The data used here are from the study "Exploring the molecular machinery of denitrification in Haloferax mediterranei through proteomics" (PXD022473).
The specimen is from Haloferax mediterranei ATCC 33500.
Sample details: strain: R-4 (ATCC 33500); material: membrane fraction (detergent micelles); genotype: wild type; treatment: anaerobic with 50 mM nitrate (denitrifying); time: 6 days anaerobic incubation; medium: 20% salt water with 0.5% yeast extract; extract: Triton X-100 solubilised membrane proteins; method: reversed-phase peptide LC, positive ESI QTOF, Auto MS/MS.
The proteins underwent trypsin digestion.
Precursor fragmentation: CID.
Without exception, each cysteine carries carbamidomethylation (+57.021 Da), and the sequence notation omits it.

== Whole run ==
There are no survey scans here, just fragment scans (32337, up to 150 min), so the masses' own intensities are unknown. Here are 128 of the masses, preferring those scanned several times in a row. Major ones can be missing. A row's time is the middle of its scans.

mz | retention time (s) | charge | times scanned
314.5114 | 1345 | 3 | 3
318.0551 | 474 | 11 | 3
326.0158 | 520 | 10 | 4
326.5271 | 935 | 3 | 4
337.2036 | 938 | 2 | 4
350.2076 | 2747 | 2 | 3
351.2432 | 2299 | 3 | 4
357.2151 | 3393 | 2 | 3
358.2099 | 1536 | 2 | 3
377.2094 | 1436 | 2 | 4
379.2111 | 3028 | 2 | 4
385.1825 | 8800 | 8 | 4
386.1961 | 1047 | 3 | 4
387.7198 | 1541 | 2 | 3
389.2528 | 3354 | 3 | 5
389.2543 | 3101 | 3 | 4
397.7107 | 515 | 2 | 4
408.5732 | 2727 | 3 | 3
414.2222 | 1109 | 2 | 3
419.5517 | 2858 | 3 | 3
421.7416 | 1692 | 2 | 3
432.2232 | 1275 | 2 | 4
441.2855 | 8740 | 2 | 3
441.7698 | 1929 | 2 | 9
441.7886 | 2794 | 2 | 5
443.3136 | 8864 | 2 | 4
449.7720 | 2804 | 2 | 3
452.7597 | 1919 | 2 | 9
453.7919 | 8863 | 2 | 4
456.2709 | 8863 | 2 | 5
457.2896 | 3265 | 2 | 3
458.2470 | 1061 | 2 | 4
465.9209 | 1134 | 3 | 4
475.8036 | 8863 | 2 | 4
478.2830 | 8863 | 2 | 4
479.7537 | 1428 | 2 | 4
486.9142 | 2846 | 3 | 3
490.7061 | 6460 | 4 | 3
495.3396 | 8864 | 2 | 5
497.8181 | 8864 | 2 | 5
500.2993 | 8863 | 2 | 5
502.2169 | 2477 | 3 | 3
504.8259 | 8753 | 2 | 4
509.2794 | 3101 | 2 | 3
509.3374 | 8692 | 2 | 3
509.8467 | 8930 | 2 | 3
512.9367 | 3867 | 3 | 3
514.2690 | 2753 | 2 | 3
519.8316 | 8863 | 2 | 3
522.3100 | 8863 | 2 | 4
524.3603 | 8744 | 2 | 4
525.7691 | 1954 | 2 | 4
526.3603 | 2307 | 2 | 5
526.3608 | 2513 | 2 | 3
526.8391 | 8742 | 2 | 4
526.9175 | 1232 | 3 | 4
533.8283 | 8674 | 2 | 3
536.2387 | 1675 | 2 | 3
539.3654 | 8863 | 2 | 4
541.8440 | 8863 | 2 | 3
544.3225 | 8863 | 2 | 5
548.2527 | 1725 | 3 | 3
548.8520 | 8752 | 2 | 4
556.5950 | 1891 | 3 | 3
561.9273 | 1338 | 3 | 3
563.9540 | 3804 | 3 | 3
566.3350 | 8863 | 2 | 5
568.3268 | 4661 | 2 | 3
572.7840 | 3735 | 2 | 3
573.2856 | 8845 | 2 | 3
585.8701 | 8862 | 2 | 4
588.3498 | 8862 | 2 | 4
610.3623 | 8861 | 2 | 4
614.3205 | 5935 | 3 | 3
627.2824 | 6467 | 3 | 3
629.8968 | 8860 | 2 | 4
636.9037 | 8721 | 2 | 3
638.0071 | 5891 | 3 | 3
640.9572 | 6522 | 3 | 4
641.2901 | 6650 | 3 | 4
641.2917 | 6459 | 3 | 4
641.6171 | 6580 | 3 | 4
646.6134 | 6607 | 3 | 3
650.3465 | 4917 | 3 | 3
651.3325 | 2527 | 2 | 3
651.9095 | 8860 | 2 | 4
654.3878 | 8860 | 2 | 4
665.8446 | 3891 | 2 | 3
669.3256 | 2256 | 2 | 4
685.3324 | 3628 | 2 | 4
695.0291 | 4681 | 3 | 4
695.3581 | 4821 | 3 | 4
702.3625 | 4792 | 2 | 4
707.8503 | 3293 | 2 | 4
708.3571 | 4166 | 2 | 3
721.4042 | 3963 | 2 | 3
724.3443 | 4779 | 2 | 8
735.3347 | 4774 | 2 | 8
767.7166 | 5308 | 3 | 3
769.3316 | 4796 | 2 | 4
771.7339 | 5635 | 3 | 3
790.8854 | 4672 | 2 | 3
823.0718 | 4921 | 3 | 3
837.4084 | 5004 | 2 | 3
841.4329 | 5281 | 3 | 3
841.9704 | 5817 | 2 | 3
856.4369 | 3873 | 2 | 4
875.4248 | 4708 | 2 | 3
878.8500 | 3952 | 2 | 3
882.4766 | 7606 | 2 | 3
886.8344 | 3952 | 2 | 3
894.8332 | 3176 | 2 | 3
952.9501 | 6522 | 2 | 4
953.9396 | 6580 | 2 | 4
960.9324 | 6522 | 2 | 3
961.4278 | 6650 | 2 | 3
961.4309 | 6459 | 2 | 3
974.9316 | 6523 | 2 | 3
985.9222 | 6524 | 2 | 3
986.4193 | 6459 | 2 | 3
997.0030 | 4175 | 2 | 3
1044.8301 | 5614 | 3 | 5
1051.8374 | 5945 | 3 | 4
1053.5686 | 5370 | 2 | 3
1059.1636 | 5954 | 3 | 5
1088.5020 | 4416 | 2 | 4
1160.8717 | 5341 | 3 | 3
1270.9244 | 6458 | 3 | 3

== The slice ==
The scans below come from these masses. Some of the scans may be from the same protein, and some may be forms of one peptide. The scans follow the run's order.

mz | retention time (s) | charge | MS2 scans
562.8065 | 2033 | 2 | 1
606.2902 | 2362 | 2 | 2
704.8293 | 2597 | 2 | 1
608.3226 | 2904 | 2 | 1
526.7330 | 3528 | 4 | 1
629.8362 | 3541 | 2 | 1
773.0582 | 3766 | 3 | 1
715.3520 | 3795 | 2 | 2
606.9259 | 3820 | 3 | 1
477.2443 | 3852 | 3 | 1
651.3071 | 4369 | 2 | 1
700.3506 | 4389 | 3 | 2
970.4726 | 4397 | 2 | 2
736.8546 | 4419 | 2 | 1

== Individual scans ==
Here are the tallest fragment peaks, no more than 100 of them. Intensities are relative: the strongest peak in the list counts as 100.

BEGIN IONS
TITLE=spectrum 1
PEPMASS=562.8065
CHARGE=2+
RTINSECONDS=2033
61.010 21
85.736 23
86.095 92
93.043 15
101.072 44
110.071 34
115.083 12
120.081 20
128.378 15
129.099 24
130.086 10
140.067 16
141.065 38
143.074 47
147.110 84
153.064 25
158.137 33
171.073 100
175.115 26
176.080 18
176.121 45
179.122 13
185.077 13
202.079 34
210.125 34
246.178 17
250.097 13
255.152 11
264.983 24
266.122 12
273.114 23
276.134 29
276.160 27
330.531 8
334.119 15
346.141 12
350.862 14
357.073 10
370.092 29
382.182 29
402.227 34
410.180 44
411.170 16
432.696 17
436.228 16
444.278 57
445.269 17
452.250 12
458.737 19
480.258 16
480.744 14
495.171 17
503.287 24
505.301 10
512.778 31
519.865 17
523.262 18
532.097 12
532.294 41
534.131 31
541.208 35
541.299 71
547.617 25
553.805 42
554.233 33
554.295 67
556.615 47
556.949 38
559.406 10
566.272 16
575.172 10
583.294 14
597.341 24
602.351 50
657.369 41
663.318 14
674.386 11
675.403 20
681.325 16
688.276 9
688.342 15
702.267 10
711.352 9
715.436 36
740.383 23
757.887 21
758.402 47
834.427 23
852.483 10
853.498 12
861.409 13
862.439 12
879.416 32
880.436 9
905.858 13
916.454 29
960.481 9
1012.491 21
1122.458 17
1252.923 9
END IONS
Call: (+43.01)-GTAHLGTPTVK
Certainty: 75%
Protein: Dimethyl sulfoxide reductase (dmsA, I3R6N6), if the peptide is right
Peak assignments: 147.110 -> y1; 246.178 -> y2; 444.278 -> y4; 602.351 -> y6; 715.436 -> y7; 852.483 -> y8; 512.778 -> y10²⁺; 202.079 -> b2; 273.114 -> b3; 410.180 -> b4; 523.262 -> b5; 681.325 -> b7; 879.416 -> b9; 129.099 -> y1-H2O; 130.086 -> y1-NH3; 663.318 -> b7-H2O; 861.409 -> b9-H2O; 960.481 -> b10-H2O; 480.744 -> b10-H2O²⁺; 382.182 -> a4; 553.805 -> p-H2O²⁺; 554.295 -> p-NH3²⁺; 86.095 -> immonium L/I; 110.071 -> immonium H

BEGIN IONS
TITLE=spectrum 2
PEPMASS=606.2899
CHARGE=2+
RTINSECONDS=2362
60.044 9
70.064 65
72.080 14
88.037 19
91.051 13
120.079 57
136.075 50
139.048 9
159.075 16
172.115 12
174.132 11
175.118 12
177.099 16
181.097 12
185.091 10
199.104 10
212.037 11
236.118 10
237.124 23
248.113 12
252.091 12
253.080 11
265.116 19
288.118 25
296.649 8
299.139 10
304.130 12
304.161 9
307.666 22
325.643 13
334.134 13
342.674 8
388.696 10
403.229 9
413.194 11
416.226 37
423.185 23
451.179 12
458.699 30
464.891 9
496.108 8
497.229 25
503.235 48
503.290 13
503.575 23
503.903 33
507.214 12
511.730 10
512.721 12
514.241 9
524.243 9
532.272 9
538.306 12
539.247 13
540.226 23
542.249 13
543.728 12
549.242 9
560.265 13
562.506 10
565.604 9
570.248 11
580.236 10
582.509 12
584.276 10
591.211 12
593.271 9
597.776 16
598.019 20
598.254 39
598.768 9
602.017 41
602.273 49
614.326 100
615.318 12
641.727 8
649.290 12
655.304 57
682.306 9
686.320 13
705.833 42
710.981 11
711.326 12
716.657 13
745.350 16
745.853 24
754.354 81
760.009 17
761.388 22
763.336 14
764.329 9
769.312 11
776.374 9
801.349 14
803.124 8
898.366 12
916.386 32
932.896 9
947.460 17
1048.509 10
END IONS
Call: YTGEFPTPSGR
Certainty: 99%
Protein: Dimethyl sulfoxide reductase (dmsA, I3R6N6)
Peak assignments: 175.118 -> y1; 416.226 -> y4; 614.326 -> y6; 307.666 -> y6²⁺; 761.388 -> y7; 947.460 -> y9; 1048.509 -> y10; 265.116 -> b2; 451.179 -> b4; 598.254 -> b5; 304.130 -> b3-H2O; 580.236 -> b5-H2O; 237.124 -> a2; 423.185 -> a4; 597.776 -> p-NH3²⁺; 288.118 -> int. TGE; 60.044 -> immonium S; 70.064 -> immonium P; 120.079 -> immonium F; 136.075 -> immonium Y
Probable second peptide in the scan: FGAHTTADDPTVYRDDEEVER [z=4] - 304.161 -> y2; 403.229 -> y3; 413.194 -> b4; 514.241 -> b5; 532.272 -> y4; 686.320 -> b7; 801.349 -> b8

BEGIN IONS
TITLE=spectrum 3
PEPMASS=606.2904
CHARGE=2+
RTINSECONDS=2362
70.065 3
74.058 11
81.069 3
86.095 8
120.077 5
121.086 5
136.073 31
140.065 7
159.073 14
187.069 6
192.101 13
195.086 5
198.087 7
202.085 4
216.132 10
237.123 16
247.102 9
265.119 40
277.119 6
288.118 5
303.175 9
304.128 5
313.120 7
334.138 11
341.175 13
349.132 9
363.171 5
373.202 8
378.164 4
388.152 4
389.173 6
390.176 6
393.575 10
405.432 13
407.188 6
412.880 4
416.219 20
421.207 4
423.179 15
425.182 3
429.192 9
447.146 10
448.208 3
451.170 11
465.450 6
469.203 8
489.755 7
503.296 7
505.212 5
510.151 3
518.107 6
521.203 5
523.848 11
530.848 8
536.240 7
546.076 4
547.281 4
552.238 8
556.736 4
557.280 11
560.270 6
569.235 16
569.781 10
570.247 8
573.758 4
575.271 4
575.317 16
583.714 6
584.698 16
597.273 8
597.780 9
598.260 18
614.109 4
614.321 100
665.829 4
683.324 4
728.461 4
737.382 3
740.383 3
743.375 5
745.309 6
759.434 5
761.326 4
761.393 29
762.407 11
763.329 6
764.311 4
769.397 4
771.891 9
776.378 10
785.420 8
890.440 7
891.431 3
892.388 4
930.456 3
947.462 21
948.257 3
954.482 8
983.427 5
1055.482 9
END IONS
The same precursor as scan 2 and at about the same time. The peaks in common include scan 2's b2, b5, y4, y6, y7 and y9.
Call: YTGEFPTPSGR
Certainty: 99%
Protein: Dimethyl sulfoxide reductase (dmsA, I3R6N6)
Peak assignments: 416.219 -> y4; 614.321 -> y6; 761.393 -> y7; 890.440 -> y8; 947.462 -> y9; 265.119 -> b2; 598.260 -> b5; 743.375 -> y7-H2O; 304.128 -> b3-H2O; 237.123 -> a2; 597.273 -> p-H2O²⁺; 597.780 -> p-NH3²⁺; 288.118 -> int. TGE; 334.138 -> int. GEF; 70.065 -> immonium P; 136.073 -> immonium Y

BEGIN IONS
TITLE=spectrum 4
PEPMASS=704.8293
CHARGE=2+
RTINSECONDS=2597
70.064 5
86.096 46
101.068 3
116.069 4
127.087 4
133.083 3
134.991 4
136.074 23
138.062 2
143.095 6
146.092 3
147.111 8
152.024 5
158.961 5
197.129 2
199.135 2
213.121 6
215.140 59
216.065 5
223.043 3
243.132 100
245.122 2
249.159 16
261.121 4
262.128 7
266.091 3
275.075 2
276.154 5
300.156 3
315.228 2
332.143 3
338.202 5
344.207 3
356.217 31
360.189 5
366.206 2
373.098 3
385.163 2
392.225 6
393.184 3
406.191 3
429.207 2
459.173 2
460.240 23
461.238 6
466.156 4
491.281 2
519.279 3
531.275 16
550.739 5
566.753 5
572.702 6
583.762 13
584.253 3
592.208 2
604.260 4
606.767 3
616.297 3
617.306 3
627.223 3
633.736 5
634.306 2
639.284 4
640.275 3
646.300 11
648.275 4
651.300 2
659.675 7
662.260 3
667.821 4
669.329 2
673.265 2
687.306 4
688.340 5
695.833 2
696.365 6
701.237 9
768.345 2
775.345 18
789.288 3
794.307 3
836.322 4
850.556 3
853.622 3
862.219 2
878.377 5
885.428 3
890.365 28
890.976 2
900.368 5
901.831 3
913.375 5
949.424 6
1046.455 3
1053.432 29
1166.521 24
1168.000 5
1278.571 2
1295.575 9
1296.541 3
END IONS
Call: IELYDEDAPSEK
Certainty: 99%
Protein: Dimethyl sulfoxide reductase (dmsA, I3R6N6)
Peak assignments: 147.111 -> y1; 276.154 -> y2; 460.240 -> y4; 531.275 -> y5; 646.300 -> y6; 775.345 -> y7; 890.365 -> y8; 1053.432 -> y9; 1166.521 -> y10; 583.762 -> y10²⁺; 1295.575 -> y11; 648.275 -> y11²⁺; 243.132 -> b2; 356.217 -> b3; 519.279 -> b4; 634.306 -> b5; 878.377 -> b7; 949.424 -> b8; 1046.455 -> b9; 639.284 -> y11-H2O²⁺; 338.202 -> b3-H2O; 616.297 -> b5-H2O; 215.140 -> a2; 491.281 -> a4; 70.064 -> immonium P; 86.096 -> immonium L/I; 136.074 -> immonium Y

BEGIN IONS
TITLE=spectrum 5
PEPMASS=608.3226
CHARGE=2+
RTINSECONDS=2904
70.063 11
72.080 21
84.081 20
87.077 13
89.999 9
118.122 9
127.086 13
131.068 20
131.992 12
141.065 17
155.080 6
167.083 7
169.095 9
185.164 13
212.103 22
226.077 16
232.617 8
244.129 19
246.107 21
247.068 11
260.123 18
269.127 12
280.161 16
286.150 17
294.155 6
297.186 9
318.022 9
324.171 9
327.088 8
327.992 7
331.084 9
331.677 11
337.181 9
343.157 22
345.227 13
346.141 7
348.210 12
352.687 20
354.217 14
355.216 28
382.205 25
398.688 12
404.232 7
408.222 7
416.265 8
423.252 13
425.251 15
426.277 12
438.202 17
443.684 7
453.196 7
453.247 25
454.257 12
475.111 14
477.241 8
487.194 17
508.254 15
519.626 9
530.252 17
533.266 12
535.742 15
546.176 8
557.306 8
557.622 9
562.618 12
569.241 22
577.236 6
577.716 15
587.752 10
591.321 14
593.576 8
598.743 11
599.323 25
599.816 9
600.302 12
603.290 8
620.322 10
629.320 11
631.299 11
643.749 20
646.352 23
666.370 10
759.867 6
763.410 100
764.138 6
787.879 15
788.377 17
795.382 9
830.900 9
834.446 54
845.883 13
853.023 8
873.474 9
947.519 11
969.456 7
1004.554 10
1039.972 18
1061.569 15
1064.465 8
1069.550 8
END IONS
Call: GPGGIAPSYAIGR
Certainty: 90%
Protein: Dimethyl sulfoxide reductase (dmsA, I3R6N6)
Peak assignments: 345.227 -> y3; 416.265 -> y4; 666.370 -> y6; 763.410 -> y7; 834.446 -> y8; 947.519 -> y9; 1004.554 -> y10; 1061.569 -> y11; 155.080 -> b2; 212.103 -> b3; 269.127 -> b4; 382.205 -> b5; 453.247 -> b6; 127.086 -> a2; 354.217 -> a5; 425.251 -> a6; 599.323 -> p-H2O²⁺; 599.816 -> p-NH3²⁺; 70.063 -> immonium P

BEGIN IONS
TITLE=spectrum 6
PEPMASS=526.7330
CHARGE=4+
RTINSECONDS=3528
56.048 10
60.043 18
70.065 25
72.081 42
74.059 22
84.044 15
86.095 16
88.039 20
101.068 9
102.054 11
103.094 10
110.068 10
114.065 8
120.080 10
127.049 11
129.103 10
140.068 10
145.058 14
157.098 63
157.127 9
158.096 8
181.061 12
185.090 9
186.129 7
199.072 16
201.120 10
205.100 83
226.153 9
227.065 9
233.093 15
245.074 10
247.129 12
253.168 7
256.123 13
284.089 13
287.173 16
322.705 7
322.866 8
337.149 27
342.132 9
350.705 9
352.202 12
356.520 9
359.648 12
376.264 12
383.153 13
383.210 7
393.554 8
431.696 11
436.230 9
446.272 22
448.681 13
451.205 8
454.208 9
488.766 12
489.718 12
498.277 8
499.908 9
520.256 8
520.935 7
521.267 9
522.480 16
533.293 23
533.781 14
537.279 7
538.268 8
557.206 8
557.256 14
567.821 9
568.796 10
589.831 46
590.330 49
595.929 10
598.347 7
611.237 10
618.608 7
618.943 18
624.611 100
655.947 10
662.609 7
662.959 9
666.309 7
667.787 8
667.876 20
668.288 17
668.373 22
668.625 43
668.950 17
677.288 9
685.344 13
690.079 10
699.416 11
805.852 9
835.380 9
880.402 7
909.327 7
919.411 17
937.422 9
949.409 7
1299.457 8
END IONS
Call: no confident match

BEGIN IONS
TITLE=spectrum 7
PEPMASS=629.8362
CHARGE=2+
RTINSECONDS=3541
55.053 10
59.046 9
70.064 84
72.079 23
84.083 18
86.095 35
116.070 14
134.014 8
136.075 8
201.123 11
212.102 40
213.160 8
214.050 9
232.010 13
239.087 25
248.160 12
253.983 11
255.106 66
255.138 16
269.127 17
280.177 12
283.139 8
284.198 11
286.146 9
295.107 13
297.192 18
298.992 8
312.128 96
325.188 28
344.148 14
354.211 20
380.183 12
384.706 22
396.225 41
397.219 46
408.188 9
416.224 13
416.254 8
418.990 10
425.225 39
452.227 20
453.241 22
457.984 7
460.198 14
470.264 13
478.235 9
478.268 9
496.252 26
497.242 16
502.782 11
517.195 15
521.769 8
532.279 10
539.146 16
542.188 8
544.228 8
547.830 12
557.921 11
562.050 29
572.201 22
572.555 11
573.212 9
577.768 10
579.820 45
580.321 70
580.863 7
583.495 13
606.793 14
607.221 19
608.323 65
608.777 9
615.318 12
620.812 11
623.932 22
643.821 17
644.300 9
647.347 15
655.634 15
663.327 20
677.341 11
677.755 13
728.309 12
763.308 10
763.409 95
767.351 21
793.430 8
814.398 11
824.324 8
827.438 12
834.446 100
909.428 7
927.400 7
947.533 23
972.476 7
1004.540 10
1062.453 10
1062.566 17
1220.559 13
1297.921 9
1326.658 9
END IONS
Against scan 5, the neutral mass is about 43.03 Da heavier. Recurring here: that scan's y7, y8, y9 and y10.
Call: (+43.01)-GPGGIAPSYAIGR
Certainty: 90%
Protein: Dimethyl sulfoxide reductase (dmsA, I3R6N6)
Peak assignments: 416.254 -> y4; 763.409 -> y7; 834.446 -> y8; 947.533 -> y9; 1004.540 -> y10; 502.782 -> y10²⁺; 579.820 -> y12²⁺; 255.106 -> b3; 312.128 -> b4; 496.252 -> b6; 478.235 -> b6-H2O; 212.102 -> int. PGG; 325.188 -> int. PGGI; 396.225 -> int. PGGIA; 532.279 -> int. PSYAI; 70.064 -> immonium P; 86.095 -> immonium L/I; 136.075 -> immonium Y

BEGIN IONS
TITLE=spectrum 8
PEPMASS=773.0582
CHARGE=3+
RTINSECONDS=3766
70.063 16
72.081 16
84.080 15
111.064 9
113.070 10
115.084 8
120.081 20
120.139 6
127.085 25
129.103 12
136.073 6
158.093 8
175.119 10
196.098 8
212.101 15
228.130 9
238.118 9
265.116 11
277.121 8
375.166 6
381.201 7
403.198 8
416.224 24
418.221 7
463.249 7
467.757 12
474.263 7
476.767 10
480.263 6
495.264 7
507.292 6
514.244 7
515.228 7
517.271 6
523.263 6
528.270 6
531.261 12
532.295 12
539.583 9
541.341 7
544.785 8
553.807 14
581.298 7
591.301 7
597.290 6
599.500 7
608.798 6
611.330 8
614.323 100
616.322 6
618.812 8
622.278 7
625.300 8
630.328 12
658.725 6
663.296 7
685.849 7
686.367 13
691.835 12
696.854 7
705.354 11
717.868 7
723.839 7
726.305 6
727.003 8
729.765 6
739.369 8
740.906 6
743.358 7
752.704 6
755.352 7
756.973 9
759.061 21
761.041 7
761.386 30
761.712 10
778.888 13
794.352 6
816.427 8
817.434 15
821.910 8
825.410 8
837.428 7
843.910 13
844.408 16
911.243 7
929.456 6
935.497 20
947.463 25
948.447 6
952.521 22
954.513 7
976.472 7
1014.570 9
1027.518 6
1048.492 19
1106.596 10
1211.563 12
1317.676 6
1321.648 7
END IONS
Call: GTAHLGTPTVK(+43.01)YTGEFPTPSGR
Certainty: 40%
Protein: Dimethyl sulfoxide reductase (dmsA, I3R6N6), if the peptide is right
Peak assignments: 175.119 -> y1; 416.224 -> y4; 517.271 -> y5; 614.323 -> y6; 761.386 -> y7; 381.201 -> y7²⁺; 947.463 -> y9; 1048.492 -> y10; 1211.563 -> y11; 691.835 -> y12²⁺; 480.263 -> b5; 935.497 -> b10; 1106.596 -> b11; 553.807 -> b11²⁺; 685.849 -> b13²⁺; 778.888 -> b15²⁺; 158.093 -> y1-NH3; 597.290 -> y6-NH3; 929.456 -> y9-H2O; 212.101 -> b3-H2O; 544.785 -> b11-H2O²⁺; 705.354 -> b14-H2O²⁺; 843.910 -> b16-NH3²⁺; 265.116 -> int. YT; 70.063 -> immonium P; 72.081 -> immonium V; 120.081 -> immonium F; 136.073 -> immonium Y; 844.408 -> b16-NH3²⁺ isotope

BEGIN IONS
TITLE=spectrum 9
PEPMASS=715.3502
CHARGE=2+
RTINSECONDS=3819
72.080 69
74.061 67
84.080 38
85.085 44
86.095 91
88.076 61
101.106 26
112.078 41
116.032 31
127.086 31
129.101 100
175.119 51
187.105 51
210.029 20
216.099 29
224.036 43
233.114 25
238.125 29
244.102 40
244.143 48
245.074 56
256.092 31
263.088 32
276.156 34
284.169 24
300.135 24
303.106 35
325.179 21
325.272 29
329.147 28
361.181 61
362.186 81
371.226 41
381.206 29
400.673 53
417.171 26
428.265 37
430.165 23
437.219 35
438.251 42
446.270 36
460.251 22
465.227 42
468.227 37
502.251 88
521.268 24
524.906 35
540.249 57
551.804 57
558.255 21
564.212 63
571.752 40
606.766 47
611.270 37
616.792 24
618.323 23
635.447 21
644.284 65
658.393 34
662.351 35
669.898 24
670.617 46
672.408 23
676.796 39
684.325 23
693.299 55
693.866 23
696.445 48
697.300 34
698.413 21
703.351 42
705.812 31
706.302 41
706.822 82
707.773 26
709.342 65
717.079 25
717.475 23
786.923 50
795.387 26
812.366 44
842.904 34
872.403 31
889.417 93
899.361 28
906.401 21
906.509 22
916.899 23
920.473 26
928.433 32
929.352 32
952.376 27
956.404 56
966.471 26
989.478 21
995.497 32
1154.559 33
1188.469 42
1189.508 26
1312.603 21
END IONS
Call: KLGFGDYFPEEK
Certainty: 85%
Protein: Dimethyl sulfoxide reductase (dmsA, I3R6N6)
Peak assignments: 276.156 -> y2; 502.251 -> y4; 812.366 -> y6; 446.270 -> b4; 618.323 -> b6; 1154.559 -> b10; 129.101 -> y1-H2O; 428.265 -> b4-H2O; 101.106 -> a1; 84.080 -> immonium K-NH3; 86.095 -> immonium L/I

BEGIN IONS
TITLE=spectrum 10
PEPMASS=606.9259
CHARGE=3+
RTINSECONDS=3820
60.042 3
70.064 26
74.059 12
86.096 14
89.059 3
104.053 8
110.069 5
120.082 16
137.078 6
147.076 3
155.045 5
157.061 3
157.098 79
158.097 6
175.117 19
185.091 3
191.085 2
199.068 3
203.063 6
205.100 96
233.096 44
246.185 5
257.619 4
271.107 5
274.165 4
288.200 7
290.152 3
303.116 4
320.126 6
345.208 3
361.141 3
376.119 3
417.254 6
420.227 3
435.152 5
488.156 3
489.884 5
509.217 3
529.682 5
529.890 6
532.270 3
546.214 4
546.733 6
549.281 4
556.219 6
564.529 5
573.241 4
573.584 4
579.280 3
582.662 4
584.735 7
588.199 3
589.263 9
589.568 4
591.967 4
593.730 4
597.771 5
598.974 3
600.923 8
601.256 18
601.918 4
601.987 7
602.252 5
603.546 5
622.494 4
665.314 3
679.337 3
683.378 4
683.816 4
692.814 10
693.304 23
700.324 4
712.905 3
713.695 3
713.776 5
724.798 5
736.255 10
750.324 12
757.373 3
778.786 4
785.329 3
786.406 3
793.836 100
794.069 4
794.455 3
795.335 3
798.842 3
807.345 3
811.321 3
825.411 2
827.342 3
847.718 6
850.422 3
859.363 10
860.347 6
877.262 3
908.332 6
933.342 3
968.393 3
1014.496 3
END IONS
Call: TMSDGDDRFDFDELR
Certainty: 99%
Protein: Dimethyl sulfoxide reductase (dmsA, I3R6N6)
Peak assignments: 175.117 -> y1; 288.200 -> y2; 417.254 -> y3; 532.270 -> y4; 679.337 -> y5; 549.281 -> y8²⁺; 692.814 -> y11²⁺; 750.324 -> y12²⁺; 793.836 -> y13²⁺; 859.363 -> y14²⁺; 573.241 -> y14³⁺; 233.096 -> b2; 320.126 -> b3; 435.152 -> b4; 597.771 -> y9-H2O²⁺; 683.816 -> y11-H2O²⁺; 785.329 -> y13-NH3²⁺; 74.059 -> a1; 205.100 -> a2; 600.923 -> p-H2O³⁺; 601.256 -> p-NH3³⁺; 86.096 -> immonium L/I; 104.053 -> immonium M; 120.082 -> immonium F

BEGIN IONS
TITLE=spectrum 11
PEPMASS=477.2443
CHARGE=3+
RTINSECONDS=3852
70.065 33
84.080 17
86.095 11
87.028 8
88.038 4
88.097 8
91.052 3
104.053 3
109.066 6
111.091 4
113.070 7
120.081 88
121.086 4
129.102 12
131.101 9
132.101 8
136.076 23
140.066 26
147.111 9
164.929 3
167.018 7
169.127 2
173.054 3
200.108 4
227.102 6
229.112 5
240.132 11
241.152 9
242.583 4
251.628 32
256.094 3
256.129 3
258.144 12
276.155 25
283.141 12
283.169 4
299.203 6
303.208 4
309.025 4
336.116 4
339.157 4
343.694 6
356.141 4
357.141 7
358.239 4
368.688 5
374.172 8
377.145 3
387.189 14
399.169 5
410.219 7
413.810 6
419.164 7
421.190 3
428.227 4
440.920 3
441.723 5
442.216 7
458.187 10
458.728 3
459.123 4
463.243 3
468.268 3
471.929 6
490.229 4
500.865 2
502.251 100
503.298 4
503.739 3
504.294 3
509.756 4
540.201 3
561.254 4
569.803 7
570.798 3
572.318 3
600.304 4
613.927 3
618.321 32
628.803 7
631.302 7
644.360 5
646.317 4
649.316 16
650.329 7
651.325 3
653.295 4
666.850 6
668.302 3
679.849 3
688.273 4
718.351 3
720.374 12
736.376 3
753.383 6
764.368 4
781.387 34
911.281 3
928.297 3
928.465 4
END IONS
The same neutral mass as scan 9, in a different charge state. Recurring here: that scan's b6, y2 and y4.
Call: KLGFGDYFPEEK
Certainty: 90%
Protein: Dimethyl sulfoxide reductase (dmsA, I3R6N6)
Peak assignments: 147.111 -> y1; 276.155 -> y2; 502.251 -> y4; 251.628 -> y4²⁺; 649.316 -> y5; 299.203 -> b3; 503.298 -> b5; 618.321 -> b6; 781.387 -> b7; 928.465 -> b8; 129.102 -> y1-H2O; 258.144 -> y2-H2O; 387.189 -> y3-H2O; 631.302 -> y5-H2O; 600.304 -> b6-H2O; 764.368 -> b7-NH3; 173.054 -> int. GD; 227.102 -> int. PE; 336.116 -> int. GDY; 356.141 -> int. PEE; 374.172 -> int. FPE; 377.145 -> int. GFGD; 70.065 -> immonium P; 84.080 -> immonium K-NH3; 86.095 -> immonium L/I; 88.038 -> immonium D; 120.081 -> immonium F; 136.076 -> immonium Y

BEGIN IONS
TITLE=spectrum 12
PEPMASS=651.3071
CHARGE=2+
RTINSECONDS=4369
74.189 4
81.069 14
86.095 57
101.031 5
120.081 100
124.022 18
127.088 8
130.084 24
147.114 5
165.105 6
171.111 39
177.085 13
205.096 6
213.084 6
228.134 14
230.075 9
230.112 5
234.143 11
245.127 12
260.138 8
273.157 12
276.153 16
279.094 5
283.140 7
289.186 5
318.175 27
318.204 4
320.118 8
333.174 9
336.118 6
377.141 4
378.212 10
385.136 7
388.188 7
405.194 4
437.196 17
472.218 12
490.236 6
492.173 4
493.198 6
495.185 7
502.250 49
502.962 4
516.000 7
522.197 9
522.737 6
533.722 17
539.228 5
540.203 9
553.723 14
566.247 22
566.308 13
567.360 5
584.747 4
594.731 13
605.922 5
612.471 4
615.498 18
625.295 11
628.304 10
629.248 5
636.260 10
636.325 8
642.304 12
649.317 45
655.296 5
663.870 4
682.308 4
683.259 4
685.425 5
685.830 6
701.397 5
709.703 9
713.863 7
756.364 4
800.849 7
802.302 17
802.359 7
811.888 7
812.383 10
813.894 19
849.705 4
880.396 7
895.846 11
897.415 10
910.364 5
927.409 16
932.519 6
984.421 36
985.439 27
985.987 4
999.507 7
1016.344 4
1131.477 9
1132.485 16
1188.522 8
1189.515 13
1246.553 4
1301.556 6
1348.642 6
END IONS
Against scan 9, the neutral mass is about 128.09 Da lighter. Recurring here: that scan's y2, y4 and y6. Shifted by that mass: scan 9's b4 to 318.175 (b3 here), b6 to 490.236 (b5 here).
Call: LGFGDYFPEEK
Certainty: 99%
Protein: Dimethyl sulfoxide reductase (dmsA, I3R6N6)
Peak assignments: 147.114 -> y1; 276.153 -> y2; 405.194 -> y3; 502.250 -> y4; 649.317 -> y5; 812.383 -> y6; 927.409 -> y7; 984.421 -> y8; 1131.477 -> y9; 566.247 -> y9²⁺; 1188.522 -> y10; 171.111 -> b2; 318.175 -> b3; 490.236 -> b5; 897.415 -> b8; 130.084 -> y1-NH3; 472.218 -> b5-H2O; 642.304 -> p-H2O²⁺; 205.096 -> int. GF; 245.127 -> int. FP; 279.094 -> int. DY; 336.118 -> int. GDY; 377.141 -> int. GFGD; 86.095 -> immonium L/I; 120.081 -> immonium F

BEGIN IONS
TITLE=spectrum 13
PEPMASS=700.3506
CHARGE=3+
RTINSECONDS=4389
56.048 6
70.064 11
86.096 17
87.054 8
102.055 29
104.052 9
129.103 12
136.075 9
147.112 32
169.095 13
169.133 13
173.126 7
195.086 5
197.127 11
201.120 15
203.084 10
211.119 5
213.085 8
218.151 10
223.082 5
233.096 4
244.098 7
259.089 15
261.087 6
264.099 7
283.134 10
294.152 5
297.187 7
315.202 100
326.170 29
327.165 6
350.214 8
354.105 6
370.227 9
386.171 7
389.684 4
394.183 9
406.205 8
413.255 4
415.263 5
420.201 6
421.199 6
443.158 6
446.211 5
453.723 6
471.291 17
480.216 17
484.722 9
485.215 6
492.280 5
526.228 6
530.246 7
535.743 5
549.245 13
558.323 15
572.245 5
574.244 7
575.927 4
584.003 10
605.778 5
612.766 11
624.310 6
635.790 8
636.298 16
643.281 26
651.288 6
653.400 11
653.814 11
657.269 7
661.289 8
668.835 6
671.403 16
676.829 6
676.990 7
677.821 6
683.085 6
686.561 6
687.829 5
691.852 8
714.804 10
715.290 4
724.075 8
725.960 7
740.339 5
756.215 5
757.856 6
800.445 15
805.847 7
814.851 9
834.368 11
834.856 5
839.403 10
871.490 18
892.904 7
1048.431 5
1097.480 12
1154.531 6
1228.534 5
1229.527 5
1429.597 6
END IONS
Call: GHVADYPVEEMAEISGVPAK
Certainty: 90%
Protein: Dimethyl sulfoxide reductase (dmsA, I3R6N6)
Peak assignments: 147.112 -> y1; 218.151 -> y2; 315.202 -> y3; 471.291 -> y5; 558.323 -> y6; 671.403 -> y7; 800.445 -> y8; 871.490 -> y9; 195.086 -> b2; 294.152 -> b3; 480.216 -> b5; 643.281 -> b6; 740.339 -> b7; 839.403 -> b8; 420.201 -> b8²⁺; 484.722 -> b9²⁺; 1097.480 -> b10; 549.245 -> b10²⁺; 1228.534 -> b11; 714.804 -> b13²⁺; 814.851 -> b15²⁺; 892.904 -> b17²⁺; 129.103 -> y1-H2O; 201.120 -> y2-NH3; 653.400 -> y7-H2O; 805.847 -> b15-H2O²⁺; 834.368 -> b16-H2O²⁺; 169.095 -> int. PA; 169.133 -> int. PV-CO; 197.127 -> int. PV; 203.084 -> int. MA; 233.096 -> int. EM-CO; 259.089 -> int. EE; 261.087 -> int. EM; 326.170 -> int. PVE; 70.064 -> immonium P; 86.096 -> immonium L/I; 102.055 -> immonium E; 104.052 -> immonium M; 136.075 -> immonium Y; 1229.527 -> b11 isotope

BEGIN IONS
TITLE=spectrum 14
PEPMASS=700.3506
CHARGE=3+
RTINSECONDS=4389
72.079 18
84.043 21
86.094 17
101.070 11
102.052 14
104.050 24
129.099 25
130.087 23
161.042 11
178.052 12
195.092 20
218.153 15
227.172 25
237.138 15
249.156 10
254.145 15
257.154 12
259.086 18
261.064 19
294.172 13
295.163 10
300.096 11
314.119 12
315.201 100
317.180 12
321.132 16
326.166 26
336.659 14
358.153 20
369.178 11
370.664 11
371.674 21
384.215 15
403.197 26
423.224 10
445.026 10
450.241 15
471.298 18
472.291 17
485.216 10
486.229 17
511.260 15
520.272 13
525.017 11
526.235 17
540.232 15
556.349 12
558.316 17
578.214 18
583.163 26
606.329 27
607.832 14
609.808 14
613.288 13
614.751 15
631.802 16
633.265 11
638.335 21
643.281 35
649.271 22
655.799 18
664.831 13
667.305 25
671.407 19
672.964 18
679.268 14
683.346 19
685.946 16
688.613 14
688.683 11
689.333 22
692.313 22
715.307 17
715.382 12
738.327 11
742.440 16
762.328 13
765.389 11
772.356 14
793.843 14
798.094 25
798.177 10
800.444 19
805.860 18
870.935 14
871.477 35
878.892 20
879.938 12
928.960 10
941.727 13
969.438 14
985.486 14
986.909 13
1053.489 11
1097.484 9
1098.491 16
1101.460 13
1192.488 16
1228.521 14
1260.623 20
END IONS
The same precursor as scan 13 and at about the same time. Recurring here: that scan's b11, y2, y3, y5, y6, y7, y8 and y9.
Call: GHVADYPVEEMAEISGVPAK
Certainty: 90%
Protein: Dimethyl sulfoxide reductase (dmsA, I3R6N6)
Peak assignments: 218.153 -> y2; 315.201 -> y3; 471.298 -> y5; 558.316 -> y6; 671.407 -> y7; 800.444 -> y8; 871.477 -> y9; 1260.623 -> y12; 643.281 -> b6; 370.664 -> b7²⁺; 1097.484 -> b10; 1228.521 -> b11; 130.087 -> y1-NH3; 985.486 -> y10-NH3; 540.232 -> b10-H2O²⁺; 762.328 -> b14-H2O²⁺; 805.860 -> b15-H2O²⁺; 72.079 -> immonium V; 84.043 -> immonium E-H2O; 86.094 -> immonium L/I; 104.050 -> immonium M

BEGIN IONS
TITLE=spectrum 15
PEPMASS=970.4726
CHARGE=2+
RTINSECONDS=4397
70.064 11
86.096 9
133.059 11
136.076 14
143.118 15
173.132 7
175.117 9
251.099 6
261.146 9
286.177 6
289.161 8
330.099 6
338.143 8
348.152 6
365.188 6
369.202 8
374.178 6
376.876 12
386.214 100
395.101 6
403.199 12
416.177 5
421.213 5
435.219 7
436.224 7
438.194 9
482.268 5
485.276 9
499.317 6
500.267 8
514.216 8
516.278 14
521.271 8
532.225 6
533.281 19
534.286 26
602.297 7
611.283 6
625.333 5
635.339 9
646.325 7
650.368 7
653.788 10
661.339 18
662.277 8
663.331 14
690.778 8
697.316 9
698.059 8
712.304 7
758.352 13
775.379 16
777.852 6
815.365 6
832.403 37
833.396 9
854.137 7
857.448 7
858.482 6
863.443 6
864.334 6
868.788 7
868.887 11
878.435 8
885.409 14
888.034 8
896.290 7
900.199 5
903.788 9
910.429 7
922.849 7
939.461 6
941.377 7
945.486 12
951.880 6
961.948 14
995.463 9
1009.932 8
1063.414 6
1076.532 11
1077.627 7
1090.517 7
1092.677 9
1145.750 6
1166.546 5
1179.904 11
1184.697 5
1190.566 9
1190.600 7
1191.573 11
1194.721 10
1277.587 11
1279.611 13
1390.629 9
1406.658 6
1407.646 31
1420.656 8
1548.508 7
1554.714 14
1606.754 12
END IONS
Call: AVYSIESNMLGNQFPNR
Certainty: 99%
Protein: Dimethyl sulfoxide reductase (dmsA, I3R6N6)
Peak assignments: 175.117 -> y1; 289.161 -> y2; 386.214 -> y3; 533.281 -> y4; 661.339 -> y5; 775.379 -> y6; 832.403 -> y7; 945.486 -> y8; 1076.532 -> y9; 1190.566 -> y10; 1277.587 -> y11; 1406.658 -> y12; 1606.754 -> y14; 885.409 -> y15²⁺; 421.213 -> b4; 534.286 -> b5; 663.331 -> b6; 995.463 -> b9; 1279.611 -> b12; 1407.646 -> b13; 1554.714 -> b14; 758.352 -> y6-NH3; 815.365 -> y7-NH3; 403.199 -> b4-H2O; 516.278 -> b5-H2O; 1090.517 -> b10-H2O; 1390.629 -> b13-NH3; 143.118 -> a2; 635.339 -> a6; 961.948 -> p-NH3²⁺; 251.099 -> int. YS; 70.064 -> immonium P; 86.096 -> immonium L/I; 136.076 -> immonium Y; 1191.573 -> y10 isotope

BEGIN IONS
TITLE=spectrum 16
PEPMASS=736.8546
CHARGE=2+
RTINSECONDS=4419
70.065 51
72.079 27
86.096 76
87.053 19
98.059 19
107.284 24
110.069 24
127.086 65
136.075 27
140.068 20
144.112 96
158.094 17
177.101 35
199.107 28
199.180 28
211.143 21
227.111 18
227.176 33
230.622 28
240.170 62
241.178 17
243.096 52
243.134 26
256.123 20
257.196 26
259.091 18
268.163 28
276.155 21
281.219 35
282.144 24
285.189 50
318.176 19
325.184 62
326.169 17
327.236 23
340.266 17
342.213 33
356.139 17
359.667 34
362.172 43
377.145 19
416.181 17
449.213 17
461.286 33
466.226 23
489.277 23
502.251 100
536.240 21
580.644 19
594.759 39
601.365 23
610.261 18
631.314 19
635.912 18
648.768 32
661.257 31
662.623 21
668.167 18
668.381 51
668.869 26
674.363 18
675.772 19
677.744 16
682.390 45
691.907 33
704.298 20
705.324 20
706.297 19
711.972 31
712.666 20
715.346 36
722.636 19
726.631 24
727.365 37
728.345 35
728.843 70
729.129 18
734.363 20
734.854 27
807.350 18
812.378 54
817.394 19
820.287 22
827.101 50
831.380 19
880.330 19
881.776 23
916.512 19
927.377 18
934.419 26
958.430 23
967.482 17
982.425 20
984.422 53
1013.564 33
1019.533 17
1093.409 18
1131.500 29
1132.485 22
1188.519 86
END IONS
Against scan 9, this peptide measures about 43.01 Da heavier. Shared peaks include that scan's y2, y4 and y6. Moved by the same mass: scan 9's b4 to 489.277.
Call: K(+43.01)LGFGDYFPEEK
Certainty: 90%
Protein: Dimethyl sulfoxide reductase (dmsA, I3R6N6)
Peak assignments: 276.155 -> y2; 502.251 -> y4; 812.378 -> y6; 984.422 -> y8; 1131.500 -> y9; 1188.519 -> y10; 594.759 -> y10²⁺; 285.189 -> b2; 342.213 -> b3; 489.277 -> b4; 631.314 -> y5-H2O; 268.163 -> b2-NH3; 325.184 -> b3-NH3; 144.112 -> a1; 257.196 -> a2; 461.286 -> a4; 728.345 -> p-NH3²⁺; 377.145 -> int. GFGD; 70.065 -> immonium P; 86.096 -> immonium L/I; 136.075 -> immonium Y

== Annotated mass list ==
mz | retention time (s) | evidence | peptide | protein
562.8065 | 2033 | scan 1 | (+43.01)-GTAHLGTPTVK (uncertain) | dmsA, if the peptide is right
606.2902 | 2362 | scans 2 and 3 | YTGEFPTPSGR | dmsA
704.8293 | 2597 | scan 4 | IELYDEDAPSEK | dmsA
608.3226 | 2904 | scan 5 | GPGGIAPSYAIGR | dmsA
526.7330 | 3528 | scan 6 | no label | -
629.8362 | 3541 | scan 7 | (+43.01)-GPGGIAPSYAIGR | dmsA
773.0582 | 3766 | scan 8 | GTAHLGTPTVK(+43.01)YTGEFPTPSGR (only a guess) | dmsA, if the peptide is right
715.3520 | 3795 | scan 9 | KLGFGDYFPEEK | dmsA
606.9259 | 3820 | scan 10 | TMSDGDDRFDFDELR | dmsA
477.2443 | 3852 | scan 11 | KLGFGDYFPEEK | dmsA
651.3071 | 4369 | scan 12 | LGFGDYFPEEK | dmsA
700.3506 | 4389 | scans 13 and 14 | GHVADYPVEEMAEISGVPAK | dmsA
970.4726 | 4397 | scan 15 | AVYSIESNMLGNQFPNR | dmsA
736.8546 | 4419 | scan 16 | K(+43.01)LGFGDYFPEEK | dmsA

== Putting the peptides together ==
- Scans 2, 3, 4, 5, 7, 9, 10, 11, 12, 13, 14, 15 and 16: 8 peptides of Dimethyl sulfoxide reductase (dmsA, I3R6N6). These scans cover residues 383-402, 415-427, 500-516, 594-605, 611-625 and 639-661 of its 829 residues. Scans 1 and 8 may belong here too.